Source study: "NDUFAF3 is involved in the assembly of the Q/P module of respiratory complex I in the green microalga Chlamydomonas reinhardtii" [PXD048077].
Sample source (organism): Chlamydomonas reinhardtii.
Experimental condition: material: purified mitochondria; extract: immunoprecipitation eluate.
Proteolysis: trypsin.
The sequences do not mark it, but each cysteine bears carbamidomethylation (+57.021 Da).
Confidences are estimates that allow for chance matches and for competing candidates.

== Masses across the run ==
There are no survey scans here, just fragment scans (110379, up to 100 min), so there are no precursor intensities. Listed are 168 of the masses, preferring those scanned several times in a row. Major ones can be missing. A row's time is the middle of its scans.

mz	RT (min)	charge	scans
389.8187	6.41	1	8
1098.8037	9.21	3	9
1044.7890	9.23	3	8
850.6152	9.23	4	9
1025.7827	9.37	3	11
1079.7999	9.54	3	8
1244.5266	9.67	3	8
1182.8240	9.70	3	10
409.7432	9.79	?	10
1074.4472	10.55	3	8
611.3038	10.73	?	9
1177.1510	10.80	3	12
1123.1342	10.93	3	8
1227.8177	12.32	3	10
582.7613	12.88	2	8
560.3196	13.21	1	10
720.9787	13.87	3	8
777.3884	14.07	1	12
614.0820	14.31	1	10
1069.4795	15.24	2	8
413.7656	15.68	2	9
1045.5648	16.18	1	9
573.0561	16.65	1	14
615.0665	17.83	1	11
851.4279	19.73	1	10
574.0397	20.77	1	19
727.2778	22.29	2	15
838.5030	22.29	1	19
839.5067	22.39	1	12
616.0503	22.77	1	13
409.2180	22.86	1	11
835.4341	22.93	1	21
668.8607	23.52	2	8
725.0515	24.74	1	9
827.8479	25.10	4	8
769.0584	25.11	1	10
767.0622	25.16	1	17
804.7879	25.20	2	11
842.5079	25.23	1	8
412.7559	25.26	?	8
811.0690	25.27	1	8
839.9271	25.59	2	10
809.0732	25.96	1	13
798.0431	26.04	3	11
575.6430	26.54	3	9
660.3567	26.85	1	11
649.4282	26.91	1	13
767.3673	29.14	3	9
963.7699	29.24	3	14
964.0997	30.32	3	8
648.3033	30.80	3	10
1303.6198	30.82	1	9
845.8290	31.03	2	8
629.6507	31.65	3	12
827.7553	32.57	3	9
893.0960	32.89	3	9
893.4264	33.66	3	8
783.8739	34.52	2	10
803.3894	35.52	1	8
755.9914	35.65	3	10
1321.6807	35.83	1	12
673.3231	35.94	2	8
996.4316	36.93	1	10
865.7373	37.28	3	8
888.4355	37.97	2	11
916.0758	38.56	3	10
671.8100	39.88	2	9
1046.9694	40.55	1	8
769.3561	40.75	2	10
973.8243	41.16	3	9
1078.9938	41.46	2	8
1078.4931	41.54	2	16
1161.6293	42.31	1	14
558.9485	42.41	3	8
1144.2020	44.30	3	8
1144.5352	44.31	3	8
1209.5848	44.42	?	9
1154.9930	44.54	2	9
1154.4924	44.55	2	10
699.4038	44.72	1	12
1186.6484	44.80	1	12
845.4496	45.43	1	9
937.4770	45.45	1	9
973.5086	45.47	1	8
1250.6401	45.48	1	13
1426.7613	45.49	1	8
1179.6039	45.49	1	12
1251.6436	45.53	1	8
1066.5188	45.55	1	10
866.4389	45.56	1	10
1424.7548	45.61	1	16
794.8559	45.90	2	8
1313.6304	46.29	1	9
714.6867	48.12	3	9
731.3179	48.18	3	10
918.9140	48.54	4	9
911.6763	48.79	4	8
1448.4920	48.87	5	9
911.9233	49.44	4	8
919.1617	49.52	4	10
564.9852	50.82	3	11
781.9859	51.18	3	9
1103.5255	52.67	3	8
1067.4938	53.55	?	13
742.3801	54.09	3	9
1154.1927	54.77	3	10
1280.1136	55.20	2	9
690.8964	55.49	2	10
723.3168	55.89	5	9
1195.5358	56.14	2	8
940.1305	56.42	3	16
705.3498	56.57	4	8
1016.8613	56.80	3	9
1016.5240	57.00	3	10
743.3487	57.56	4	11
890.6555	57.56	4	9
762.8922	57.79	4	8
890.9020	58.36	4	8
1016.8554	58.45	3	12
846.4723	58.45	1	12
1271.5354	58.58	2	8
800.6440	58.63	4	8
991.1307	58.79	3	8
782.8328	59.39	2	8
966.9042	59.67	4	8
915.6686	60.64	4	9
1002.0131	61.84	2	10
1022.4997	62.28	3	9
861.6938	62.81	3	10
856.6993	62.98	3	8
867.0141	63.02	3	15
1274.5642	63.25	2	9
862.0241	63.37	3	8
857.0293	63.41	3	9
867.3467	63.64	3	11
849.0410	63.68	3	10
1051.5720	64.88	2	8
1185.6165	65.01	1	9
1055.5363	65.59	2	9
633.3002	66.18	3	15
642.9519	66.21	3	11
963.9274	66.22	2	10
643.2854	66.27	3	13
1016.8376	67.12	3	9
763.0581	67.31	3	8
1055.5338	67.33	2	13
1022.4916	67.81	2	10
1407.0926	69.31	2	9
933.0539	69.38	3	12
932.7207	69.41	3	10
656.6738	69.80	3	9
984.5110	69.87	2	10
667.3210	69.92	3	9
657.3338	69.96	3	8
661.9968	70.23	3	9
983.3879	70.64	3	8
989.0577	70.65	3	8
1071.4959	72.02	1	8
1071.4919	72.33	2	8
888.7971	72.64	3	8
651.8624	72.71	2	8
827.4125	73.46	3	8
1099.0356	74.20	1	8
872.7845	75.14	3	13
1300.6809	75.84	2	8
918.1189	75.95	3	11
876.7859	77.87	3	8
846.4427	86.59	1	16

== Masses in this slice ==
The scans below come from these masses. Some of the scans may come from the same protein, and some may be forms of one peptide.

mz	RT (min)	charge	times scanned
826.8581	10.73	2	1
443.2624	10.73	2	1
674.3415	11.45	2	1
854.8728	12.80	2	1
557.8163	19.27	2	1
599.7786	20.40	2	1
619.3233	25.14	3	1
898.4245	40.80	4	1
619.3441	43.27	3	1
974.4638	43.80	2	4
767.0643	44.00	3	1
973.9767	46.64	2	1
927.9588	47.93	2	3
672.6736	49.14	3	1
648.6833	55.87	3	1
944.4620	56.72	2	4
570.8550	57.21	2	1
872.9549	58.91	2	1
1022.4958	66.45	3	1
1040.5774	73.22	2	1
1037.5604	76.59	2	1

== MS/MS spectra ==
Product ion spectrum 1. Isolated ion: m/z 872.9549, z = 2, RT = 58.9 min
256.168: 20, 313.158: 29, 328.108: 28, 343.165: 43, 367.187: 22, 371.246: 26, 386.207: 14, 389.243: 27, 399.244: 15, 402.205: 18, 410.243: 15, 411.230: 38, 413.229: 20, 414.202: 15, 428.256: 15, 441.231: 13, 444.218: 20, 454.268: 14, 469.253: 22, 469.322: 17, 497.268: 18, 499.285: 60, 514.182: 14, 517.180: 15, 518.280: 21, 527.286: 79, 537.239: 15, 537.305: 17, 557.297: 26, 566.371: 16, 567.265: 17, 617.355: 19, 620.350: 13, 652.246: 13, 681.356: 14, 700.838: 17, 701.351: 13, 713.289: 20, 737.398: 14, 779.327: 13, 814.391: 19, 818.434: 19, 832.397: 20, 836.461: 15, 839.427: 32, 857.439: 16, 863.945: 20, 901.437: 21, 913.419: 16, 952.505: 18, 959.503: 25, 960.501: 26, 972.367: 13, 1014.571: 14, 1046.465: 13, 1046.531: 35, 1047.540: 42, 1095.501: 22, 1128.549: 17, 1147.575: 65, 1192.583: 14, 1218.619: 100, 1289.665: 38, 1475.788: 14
Proposed peptide: AAEALAATSAAEAVEELK
Confidence in the match: 0.99
Ions assigned:
256.168	int(ALA)
343.165	b4
389.243	y3
518.280	y4
527.286	b6
617.355	y5
681.356	b8-H2O
737.398	y15++
839.427	b10-H2O
857.439	b10
863.945	precursor-H2O++
959.503	y9
960.501	y9 13C
1046.531	y10
1047.540	y10 13C
1128.549	b13
1147.575	y11
1218.619	y12
1289.665	y13

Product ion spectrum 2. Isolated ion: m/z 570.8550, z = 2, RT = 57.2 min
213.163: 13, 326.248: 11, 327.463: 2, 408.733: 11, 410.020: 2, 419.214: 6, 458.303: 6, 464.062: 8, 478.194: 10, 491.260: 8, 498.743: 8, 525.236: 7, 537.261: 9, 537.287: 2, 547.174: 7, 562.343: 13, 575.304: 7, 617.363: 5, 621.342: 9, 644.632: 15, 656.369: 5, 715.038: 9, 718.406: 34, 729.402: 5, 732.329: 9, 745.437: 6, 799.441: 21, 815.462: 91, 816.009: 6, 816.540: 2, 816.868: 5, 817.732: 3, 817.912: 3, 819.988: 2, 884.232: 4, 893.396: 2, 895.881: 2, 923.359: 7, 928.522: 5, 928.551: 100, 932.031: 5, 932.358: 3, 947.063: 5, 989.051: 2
Proposed peptide: LVLPTN[Deamidated]TLIR
Confidence in the match: 0.55
Also possible: anything else (0.45)
Ions assigned:
213.163	b2
326.248	b3
562.343	precursor-NH3++
617.363	y5
718.406	y6
815.462	y7
928.551	y8

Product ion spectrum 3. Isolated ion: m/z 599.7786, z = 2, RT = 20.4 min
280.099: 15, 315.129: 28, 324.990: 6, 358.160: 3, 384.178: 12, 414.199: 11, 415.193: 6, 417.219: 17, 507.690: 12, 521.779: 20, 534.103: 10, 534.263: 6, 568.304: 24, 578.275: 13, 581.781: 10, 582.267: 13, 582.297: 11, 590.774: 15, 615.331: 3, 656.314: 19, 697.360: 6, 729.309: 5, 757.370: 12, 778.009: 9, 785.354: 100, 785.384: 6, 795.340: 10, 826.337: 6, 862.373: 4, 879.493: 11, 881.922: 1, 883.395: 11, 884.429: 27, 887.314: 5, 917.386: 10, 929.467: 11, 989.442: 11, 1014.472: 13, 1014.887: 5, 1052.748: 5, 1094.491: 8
Proposed peptide: NAEVEGNFYR
Confidence in the match: 0.90
Ions assigned:
315.129	b3
358.160	int(EVE)
384.178	y6-H2O++
414.199	b4
582.267	y4-NH3
590.774	precursor-H2O++
656.314	y5
785.354	y6
884.429	y7

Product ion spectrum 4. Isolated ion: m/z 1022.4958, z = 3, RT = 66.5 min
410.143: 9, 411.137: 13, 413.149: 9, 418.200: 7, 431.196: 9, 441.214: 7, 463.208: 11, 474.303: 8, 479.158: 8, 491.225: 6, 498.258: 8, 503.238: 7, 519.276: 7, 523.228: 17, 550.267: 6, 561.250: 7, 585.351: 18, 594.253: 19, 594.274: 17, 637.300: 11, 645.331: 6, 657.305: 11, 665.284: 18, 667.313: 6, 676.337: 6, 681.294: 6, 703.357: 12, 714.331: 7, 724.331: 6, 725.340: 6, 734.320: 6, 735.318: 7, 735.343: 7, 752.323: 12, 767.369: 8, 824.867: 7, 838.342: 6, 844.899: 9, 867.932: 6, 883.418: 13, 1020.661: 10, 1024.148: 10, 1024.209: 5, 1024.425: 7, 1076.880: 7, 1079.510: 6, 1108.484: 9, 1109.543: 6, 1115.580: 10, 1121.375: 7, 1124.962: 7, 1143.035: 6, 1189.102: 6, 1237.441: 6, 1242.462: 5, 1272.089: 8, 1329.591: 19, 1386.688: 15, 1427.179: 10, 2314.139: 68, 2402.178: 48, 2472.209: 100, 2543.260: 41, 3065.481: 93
Proposed peptide: MYDLAASPAEILAADGATPTKDNCDSVIR
Confidence in the match: 0.90
Ions assigned:
410.143	b3
474.303	y4
523.228	b4
594.253	b5
637.300	a6
665.284	b6
724.331	a7
734.320	b7-H2O
752.323	b7
767.369	y14++
824.867	y15++
2314.139	y22
2472.209	y24
2543.260	y25

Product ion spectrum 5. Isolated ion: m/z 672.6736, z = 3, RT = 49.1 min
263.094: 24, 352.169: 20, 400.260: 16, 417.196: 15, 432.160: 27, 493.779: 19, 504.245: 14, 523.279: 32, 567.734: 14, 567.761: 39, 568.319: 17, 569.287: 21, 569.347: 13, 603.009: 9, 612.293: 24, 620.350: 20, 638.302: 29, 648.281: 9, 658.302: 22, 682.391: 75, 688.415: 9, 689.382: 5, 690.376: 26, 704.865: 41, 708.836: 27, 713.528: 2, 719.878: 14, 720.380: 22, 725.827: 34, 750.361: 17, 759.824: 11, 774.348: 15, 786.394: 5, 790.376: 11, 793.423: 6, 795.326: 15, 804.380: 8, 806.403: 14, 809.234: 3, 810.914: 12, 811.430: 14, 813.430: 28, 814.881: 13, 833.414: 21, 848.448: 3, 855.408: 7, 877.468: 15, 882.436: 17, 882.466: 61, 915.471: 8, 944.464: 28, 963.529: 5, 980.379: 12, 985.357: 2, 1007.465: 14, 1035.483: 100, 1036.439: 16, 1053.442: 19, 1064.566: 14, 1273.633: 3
Proposed peptide: KVQWFDACVAENPAVGPK
Confidence in the match: 0.90
Ions assigned:
400.260	y4
682.391	y7
689.382	b5
786.394	b6-H2O
793.423	y8-H2O
811.430	y8
882.466	y9
944.464	y17++
963.529	y10-H2O
1035.483	b8

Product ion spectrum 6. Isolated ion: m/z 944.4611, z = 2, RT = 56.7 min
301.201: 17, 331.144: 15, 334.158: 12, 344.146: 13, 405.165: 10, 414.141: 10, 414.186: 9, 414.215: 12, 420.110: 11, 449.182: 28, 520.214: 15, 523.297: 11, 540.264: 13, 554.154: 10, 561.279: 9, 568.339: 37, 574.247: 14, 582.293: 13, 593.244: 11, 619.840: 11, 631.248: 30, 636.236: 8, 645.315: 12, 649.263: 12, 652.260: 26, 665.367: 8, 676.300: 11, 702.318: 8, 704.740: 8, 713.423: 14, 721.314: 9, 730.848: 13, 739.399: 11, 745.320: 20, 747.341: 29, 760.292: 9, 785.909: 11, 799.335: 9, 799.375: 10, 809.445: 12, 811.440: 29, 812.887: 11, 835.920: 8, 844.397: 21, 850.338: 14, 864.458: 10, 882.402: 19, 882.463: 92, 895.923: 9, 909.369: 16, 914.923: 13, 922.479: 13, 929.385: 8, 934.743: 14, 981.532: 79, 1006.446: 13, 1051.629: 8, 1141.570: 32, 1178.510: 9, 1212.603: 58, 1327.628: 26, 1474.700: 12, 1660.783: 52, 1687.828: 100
Against scan 5, this peptide measures about 128.09 Da lighter. Recurring here: that scan's y8 and y9. Moved by the same mass: that scan's b5 to 561.279 (b4 here).
Proposed peptide: VQWFDACVAENPAVGPK
Confidence in the match: 0.99
Ions assigned:
331.144	int(ACV)
414.215	b3
449.182	int(WFD)
561.279	b4
568.339	y6
665.367	y7-NH3
676.300	b5
747.341	b6
811.440	y8
864.458	y9-H2O
882.463	y9
981.532	y10
1006.446	b8
1141.570	y11
1212.603	y12
1327.628	y13
1474.700	y14
1660.783	y15

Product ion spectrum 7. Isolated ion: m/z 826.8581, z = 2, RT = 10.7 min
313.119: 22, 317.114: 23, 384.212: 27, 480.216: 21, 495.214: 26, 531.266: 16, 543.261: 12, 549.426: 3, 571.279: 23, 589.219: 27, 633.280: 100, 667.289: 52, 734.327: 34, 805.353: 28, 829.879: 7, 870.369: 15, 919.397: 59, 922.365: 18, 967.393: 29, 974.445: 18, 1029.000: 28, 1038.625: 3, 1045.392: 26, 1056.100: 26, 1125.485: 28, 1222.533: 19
Proposed peptide: TNSAGVSACATPSNCR
Confidence in the match: 0.90
Ions assigned:
633.280	y5
667.289	y13-NH3++
734.327	y6
919.397	b10
1222.533	y11

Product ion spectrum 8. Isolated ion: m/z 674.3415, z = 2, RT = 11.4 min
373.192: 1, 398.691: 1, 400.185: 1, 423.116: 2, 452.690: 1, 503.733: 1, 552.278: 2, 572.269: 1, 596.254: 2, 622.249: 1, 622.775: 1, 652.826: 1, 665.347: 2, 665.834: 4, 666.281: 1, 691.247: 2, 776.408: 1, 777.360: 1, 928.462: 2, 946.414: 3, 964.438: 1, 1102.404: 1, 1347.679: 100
Proposed peptide: KGAADEATSDALAK
Confidence in the match: 0.60
Also possible: anything else (0.40)
Ions assigned:
572.269	b6
665.347	precursor-H2O++
665.834	precursor-NH3++
776.408	y8
946.414	b10
1347.679	precursor

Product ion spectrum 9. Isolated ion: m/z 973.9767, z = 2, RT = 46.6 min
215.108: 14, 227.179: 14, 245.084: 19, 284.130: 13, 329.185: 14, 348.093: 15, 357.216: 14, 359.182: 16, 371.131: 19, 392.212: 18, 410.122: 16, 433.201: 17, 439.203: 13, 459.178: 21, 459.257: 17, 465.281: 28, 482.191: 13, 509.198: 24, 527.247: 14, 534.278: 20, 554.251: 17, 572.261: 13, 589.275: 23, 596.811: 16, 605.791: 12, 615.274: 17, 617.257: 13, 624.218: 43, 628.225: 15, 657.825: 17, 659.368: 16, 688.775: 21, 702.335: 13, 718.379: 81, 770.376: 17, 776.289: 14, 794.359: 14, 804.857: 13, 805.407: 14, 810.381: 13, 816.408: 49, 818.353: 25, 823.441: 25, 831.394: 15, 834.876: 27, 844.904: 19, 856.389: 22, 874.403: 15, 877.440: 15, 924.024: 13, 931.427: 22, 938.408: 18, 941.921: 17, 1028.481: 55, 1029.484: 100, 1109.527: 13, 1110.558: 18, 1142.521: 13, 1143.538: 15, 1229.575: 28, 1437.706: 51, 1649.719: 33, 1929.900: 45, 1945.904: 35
Proposed peptide: DVLYNLSNPDPDAEASVK
Confidence in the match: 0.90
Ions assigned:
615.274	y12++
702.335	y7-NH3
718.379	b6
805.407	b7
810.381	y15++
816.408	y8
931.427	y9
1028.481	y10
1142.521	y11
1229.575	y12

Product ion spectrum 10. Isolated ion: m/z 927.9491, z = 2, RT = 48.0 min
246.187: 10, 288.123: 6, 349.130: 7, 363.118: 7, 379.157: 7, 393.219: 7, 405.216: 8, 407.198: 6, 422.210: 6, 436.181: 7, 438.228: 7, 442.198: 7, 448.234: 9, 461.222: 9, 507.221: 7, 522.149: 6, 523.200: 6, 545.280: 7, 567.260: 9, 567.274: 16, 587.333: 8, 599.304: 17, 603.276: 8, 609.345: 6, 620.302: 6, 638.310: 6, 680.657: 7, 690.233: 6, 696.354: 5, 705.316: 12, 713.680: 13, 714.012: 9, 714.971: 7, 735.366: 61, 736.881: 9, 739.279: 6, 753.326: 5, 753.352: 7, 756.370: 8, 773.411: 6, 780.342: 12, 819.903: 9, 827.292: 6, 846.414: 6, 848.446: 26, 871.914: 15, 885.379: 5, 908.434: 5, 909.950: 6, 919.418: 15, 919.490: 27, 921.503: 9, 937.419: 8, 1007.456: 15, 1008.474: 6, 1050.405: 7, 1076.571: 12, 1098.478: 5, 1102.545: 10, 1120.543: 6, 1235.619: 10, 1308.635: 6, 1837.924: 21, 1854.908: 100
Proposed peptide: IGSYQACGVALPASGEFK
Confidence in the match: 0.90
Ions assigned:
379.157	int(SYQ)
405.216	y3-H2O
436.181	int(GSYQ)
567.274	y5
603.276	b6-NH3
620.302	b6
638.310	y6
735.366	y7
780.342	b7
848.446	y8
919.490	y9
1007.456	b10
1102.545	b11-H2O
1120.543	b11
1235.619	y12
1854.908	precursor

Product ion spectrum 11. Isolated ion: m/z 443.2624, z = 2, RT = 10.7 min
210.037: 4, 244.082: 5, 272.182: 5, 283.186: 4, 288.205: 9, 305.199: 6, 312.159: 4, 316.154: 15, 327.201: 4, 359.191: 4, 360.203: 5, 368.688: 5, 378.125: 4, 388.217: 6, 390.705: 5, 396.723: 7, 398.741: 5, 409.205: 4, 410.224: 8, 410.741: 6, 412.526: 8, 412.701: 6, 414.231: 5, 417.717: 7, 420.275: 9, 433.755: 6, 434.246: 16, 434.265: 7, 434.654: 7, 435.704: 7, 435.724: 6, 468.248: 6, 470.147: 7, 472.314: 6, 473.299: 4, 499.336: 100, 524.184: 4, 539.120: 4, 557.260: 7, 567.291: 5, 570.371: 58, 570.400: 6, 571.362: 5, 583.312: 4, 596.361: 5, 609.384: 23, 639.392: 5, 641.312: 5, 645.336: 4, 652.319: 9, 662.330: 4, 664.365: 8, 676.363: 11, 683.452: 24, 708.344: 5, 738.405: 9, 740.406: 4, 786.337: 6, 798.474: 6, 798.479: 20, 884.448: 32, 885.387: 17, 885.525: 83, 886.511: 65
Proposed peptide: SDLAPVKR
Confidence in the match: 0.98
Ions assigned:
316.154	b3
499.336	y4
570.371	y5
583.312	b6
683.452	y6
798.479	y7

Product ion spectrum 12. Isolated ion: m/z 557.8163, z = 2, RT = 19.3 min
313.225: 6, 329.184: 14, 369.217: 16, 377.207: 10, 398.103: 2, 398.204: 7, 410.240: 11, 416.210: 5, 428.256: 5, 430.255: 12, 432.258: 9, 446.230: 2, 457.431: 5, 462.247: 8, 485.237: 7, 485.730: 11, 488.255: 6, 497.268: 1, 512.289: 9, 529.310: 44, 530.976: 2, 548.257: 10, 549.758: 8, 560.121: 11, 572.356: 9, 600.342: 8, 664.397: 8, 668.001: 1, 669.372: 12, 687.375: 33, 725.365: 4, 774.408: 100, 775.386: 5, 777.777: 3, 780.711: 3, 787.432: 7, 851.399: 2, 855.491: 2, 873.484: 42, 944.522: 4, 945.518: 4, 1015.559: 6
Proposed peptide: VAAVSSAPLSGR
Confidence in the match: 0.99
Ions assigned:
329.184	int(AAVS)
369.217	int(SAPL)
410.240	b5-H2O
428.256	b5
432.258	y4
497.268	b6-H2O
512.289	y5-NH3
529.310	y5
600.342	y6
669.372	y7-H2O
687.375	y7
774.408	y8
873.484	y9
944.522	y10
945.518	y10 13C
1015.559	y11

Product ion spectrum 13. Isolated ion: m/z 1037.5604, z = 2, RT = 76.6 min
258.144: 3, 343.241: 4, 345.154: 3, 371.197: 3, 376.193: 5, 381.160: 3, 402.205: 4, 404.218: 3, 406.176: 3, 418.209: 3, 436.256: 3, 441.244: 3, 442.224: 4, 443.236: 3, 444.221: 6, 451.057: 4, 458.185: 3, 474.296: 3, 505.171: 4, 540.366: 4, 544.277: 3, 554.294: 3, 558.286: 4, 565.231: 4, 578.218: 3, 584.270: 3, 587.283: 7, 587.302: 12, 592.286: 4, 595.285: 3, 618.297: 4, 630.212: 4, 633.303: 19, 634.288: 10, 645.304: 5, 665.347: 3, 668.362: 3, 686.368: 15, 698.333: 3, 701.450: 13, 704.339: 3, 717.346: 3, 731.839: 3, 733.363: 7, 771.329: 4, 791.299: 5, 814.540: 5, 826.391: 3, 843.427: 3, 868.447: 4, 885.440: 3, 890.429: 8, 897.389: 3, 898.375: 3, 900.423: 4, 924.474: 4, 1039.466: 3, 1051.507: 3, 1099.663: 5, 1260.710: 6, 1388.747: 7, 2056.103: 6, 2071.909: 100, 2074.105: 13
Proposed peptide: VASLTDVECADVLTVLLAGK
Confidence in the match: 0.90
Ions assigned:
258.144	b3
587.302	b6
668.362	b7-H2O
686.368	b7
701.450	y7
814.540	y8
843.427	y16-H2O++
1099.663	y11
1388.747	y13
2074.105	precursor

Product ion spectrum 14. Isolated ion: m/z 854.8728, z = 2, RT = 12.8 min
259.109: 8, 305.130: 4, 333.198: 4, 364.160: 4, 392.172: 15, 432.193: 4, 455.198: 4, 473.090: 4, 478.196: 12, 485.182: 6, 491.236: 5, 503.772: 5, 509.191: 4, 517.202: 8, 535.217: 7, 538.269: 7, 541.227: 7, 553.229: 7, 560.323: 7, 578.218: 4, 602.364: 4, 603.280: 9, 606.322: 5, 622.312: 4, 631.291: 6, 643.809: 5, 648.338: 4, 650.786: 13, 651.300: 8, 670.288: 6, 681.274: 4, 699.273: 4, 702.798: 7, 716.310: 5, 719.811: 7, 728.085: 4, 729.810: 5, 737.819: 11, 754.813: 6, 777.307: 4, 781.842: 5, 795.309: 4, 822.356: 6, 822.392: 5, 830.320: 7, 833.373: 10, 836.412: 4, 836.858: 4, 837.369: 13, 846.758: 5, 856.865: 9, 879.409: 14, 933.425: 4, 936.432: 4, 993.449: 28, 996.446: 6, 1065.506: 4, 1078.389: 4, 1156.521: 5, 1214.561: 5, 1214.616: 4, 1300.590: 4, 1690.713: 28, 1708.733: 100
Proposed peptide: FSSSSGYGGGSSR[Deamidated]VCGR
Confidence in the match: 0.90
Ions assigned:
392.172	y3
478.196	b5-H2O
491.236	y4
535.217	b6-H2O
553.229	b6
631.291	y5-NH3
650.786	y13++
737.819	y15++
822.392	y7
830.320	b9
879.409	y8
936.432	y9
993.449	y10
1156.521	y11
1300.590	y13
1708.733	precursor

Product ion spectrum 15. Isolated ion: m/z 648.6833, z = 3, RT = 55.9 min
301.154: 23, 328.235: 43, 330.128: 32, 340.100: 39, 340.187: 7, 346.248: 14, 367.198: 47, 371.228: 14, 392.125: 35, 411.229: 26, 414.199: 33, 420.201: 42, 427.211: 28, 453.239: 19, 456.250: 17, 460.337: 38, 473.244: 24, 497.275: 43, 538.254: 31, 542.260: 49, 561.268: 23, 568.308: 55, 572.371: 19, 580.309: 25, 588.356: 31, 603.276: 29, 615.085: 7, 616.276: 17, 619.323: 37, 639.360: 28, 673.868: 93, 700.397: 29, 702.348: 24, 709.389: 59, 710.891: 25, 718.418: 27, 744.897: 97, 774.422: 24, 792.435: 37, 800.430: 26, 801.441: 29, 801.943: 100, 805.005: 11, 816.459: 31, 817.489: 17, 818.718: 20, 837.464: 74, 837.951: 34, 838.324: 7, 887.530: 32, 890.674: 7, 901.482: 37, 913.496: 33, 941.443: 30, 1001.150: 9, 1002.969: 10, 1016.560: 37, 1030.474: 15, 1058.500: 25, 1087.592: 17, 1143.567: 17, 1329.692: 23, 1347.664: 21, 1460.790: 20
Proposed peptide: AAEALAATSAAEAVEELKAK
Confidence in the match: 0.90
Ions assigned:
328.235	y3-H2O
346.248	y3
371.228	int(ELK)
456.250	b5
580.309	b7-H2O
673.868	y13++
700.397	y6-NH3
709.389	y14++
744.897	y15++
792.435	y16-H2O++
801.441	y16++
887.530	y8
901.482	y18++
1016.560	y9
1087.592	y10
1329.692	y13-NH3

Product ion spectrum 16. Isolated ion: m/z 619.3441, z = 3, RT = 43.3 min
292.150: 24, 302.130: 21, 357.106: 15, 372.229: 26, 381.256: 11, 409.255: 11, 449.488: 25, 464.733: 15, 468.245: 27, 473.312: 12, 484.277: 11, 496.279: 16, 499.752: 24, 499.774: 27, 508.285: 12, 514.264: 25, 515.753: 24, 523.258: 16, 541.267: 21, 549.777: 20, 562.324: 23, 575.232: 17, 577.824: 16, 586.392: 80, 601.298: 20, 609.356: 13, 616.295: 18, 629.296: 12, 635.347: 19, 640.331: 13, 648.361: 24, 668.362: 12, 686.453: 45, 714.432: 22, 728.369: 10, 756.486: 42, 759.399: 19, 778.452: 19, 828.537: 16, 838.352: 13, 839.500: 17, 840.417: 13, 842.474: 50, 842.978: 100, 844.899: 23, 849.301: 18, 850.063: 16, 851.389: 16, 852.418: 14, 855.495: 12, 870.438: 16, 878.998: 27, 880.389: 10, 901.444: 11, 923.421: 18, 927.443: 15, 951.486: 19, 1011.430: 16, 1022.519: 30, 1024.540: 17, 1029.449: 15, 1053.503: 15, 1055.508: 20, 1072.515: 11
Proposed peptide: TAEQVRSEQAAVLAAAIK
Confidence in the match: 0.90
Ions assigned:
302.130	b3
473.312	y5
577.824	y12-NH3++
586.392	y6
756.486	y8
842.474	y16++
842.978	y16++ 13C
901.444	b8

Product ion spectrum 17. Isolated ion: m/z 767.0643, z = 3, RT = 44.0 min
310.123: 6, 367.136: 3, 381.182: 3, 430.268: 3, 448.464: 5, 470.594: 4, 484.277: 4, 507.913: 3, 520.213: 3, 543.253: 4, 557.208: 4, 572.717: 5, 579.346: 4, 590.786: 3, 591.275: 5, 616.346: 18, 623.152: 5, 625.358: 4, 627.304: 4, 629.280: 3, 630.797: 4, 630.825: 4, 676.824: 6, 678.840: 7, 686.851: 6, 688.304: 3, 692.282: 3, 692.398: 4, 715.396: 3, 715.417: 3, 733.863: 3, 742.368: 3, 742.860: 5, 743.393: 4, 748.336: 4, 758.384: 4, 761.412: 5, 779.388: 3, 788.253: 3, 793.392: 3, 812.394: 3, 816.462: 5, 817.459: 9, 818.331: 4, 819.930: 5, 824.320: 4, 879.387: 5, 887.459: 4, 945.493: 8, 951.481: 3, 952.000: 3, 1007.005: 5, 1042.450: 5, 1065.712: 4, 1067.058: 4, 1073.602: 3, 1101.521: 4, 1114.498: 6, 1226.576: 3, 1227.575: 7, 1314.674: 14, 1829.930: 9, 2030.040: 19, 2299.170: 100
Proposed peptide: APTQAGHDTAYLKETVGEALAR
Confidence in the match: 0.90
Ions assigned:
381.182	b4-NH3
616.346	y6
715.417	y7
733.863	b14-NH3++
742.368	b14++
761.412	y14++
816.462	y8
879.387	b9
887.459	y16++
945.493	y9
951.481	y18++
1007.005	y19-NH3++
1073.602	y10
1226.576	b12
2030.040	y19
2299.170	precursor

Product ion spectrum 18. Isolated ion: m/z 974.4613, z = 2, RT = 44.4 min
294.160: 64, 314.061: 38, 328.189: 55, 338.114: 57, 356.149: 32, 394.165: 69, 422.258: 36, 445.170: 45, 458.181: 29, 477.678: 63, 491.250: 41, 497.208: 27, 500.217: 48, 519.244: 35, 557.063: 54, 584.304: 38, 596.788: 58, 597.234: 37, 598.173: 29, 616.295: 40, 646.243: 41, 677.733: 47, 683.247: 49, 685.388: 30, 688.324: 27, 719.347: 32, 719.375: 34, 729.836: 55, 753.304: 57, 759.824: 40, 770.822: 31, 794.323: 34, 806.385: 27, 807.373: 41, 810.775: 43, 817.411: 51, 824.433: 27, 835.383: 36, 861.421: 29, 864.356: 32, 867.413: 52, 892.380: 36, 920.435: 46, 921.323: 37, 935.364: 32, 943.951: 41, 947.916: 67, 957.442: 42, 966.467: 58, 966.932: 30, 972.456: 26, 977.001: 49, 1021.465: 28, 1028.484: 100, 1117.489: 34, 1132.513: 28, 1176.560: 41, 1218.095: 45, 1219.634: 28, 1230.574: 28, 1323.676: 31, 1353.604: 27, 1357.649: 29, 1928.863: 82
Proposed peptide: DVLYN[Deamidated]LSNPDPDAEASVK
Confidence in the match: 0.55
Also possible: DVLYNLSN[Deamidated]PDPDAEASVK (0.15); anything else (0.30)
Positional isomers that this scan does not fully resolve.
Ions assigned for the leading candidate:
328.189	b3
491.250	b4
719.347	y7
806.385	b7
867.413	y16++
920.435	b8
1028.484	y10
1132.513	b10

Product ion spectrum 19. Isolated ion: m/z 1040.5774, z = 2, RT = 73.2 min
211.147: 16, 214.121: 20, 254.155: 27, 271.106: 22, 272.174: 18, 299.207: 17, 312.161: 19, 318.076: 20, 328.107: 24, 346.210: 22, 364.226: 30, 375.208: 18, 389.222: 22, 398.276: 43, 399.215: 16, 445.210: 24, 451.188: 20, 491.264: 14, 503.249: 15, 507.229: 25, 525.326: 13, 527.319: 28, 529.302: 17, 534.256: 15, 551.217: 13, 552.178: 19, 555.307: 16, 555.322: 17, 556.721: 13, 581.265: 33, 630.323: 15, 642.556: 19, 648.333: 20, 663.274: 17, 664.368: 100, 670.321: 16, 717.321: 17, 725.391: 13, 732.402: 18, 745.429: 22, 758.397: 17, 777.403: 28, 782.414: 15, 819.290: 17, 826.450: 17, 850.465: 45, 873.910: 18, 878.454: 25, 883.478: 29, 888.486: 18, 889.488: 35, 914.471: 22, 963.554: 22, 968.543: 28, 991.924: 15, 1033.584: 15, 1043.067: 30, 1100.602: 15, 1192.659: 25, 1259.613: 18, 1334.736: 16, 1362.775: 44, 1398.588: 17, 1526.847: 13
Proposed peptide: AAAIVEYGLQTISVPLGYSK
Confidence in the match: 0.90
Ions assigned:
214.121	b3
527.319	a6
555.307	b6
664.368	y6
745.429	y7-H2O
850.465	y8
888.486	b9
963.554	y9
1192.659	y11
1362.775	y13

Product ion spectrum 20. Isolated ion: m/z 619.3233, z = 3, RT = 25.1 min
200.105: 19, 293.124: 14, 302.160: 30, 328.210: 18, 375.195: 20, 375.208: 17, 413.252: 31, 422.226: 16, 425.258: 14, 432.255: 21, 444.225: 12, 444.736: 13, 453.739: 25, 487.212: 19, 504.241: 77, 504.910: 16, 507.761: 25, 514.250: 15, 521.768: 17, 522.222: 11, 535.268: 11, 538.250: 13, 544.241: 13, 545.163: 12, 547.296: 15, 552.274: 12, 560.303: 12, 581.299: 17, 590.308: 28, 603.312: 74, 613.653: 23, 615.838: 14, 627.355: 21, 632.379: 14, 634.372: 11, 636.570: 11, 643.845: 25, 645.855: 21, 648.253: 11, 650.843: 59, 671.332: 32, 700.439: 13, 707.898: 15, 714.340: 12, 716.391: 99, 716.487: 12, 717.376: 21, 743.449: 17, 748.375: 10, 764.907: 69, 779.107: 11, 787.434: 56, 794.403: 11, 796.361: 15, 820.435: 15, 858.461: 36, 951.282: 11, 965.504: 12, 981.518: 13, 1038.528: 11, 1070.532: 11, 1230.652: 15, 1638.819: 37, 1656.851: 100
Proposed peptide: AQQDLADKQAALVEAER
Confidence in the match: 0.99
Ions assigned:
200.105	b2
302.160	y5++
375.195	y3
487.212	y4-NH3
504.241	y4
535.268	b10++
603.312	y5
613.653	precursor-NH3+++
650.843	y12++
716.391	y6
764.907	y14++
787.434	y7
858.461	y8
1638.819	y15-H2O
1656.851	y15

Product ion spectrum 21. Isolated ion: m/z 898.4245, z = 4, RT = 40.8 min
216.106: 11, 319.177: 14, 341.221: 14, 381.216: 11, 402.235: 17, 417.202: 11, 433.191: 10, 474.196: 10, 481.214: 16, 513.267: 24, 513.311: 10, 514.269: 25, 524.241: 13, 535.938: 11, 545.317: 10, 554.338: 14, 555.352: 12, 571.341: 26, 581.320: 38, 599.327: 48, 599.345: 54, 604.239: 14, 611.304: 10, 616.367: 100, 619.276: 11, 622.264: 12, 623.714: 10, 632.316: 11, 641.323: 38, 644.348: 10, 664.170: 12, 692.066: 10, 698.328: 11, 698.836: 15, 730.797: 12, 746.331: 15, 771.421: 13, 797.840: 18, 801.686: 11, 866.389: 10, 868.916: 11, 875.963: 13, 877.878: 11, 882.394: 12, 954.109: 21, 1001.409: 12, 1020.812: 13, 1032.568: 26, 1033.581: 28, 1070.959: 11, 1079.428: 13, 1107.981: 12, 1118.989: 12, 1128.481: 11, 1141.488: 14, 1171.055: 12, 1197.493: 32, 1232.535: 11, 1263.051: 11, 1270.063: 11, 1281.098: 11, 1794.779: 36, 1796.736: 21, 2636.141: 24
Proposed peptide: unidentified

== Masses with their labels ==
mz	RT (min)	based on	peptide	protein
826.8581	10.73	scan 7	TNSAGVSACATPSNCR	Uncharacterized protein (A0A2K3DCH9)
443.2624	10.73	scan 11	SDLAPVKR	Uncharacterized protein (A8HTX7)
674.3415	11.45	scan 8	KGAADEATSDALAK (uncertain)	Uncharacterized protein (A8HTX7), if the peptide is right
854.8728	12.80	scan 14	FSSSSGYGGGSSR[Deamidated]VCGR	-
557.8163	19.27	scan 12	VAAVSSAPLSGR	Catalase (A8J537)
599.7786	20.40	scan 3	NAEVEGNFYR	RSP2
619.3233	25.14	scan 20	AQQDLADKQAALVEAER	RSP2
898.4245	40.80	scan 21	unlabelled	-
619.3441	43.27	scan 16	TAEQVRSEQAAVLAAAIK	Uncharacterized protein (A8HTX7)
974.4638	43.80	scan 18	DVLYN[Deamidated]LSNPDPDAEASVK (uncertain)	Uncharacterized protein (A8HTX7), if the peptide is right
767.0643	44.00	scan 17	APTQAGHDTAYLKETVGEALAR	RSP2
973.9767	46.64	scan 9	DVLYNLSNPDPDAEASVK	Uncharacterized protein (A8HTX7)
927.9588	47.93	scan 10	IGSYQACGVALPASGEFK	RSP2
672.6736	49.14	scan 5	KVQWFDACVAENPAVGPK	Uncharacterized protein (A8HTX7)
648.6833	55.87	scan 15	AAEALAATSAAEAVEELKAK	RSP2
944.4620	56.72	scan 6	VQWFDACVAENPAVGPK	Uncharacterized protein (A8HTX7)
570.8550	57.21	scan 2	LVLPTN[Deamidated]TLIR (uncertain)	cox2, if the peptide is right
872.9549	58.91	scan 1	AAEALAATSAAEAVEELK	RSP2
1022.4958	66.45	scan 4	MYDLAASPAEILAADGATPTKDNCDSVIR	Uncharacterized protein (A0A2K3DCH9)
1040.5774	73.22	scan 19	AAAIVEYGLQTISVPLGYSK	Uncharacterized protein (A8HTX7)
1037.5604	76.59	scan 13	VASLTDVECADVLTVLLAGK	Uncharacterized protein (A0A2K3DCH9)

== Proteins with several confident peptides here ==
- Scans 1, 3, 10, 15, 17 and 20: 6 peptides of Flagellar radial spoke protein 2 (RSP2, Q6UBQ3). These scans cover residues 2-23, 50-59, 270-287, 330-349 and 599-615 of its 738 residues.
- Scans 4, 7 and 13: 3 peptides of Uncharacterized protein (CHLRE_09g392867v5, A0A2K3DCH9). These scans cover residues 2621-2656 and 2869-2897 of its 4389 residues.
- Scans 5, 6, 9, 11, 16 and 19: 6 peptides of Uncharacterized protein (CHLRE_13g581600v5, A8HTX7). These scans cover residues 38-55, 88-115, 268-285 and 305-322 of its 325 residues. Scans 8 and 18 may belong here too.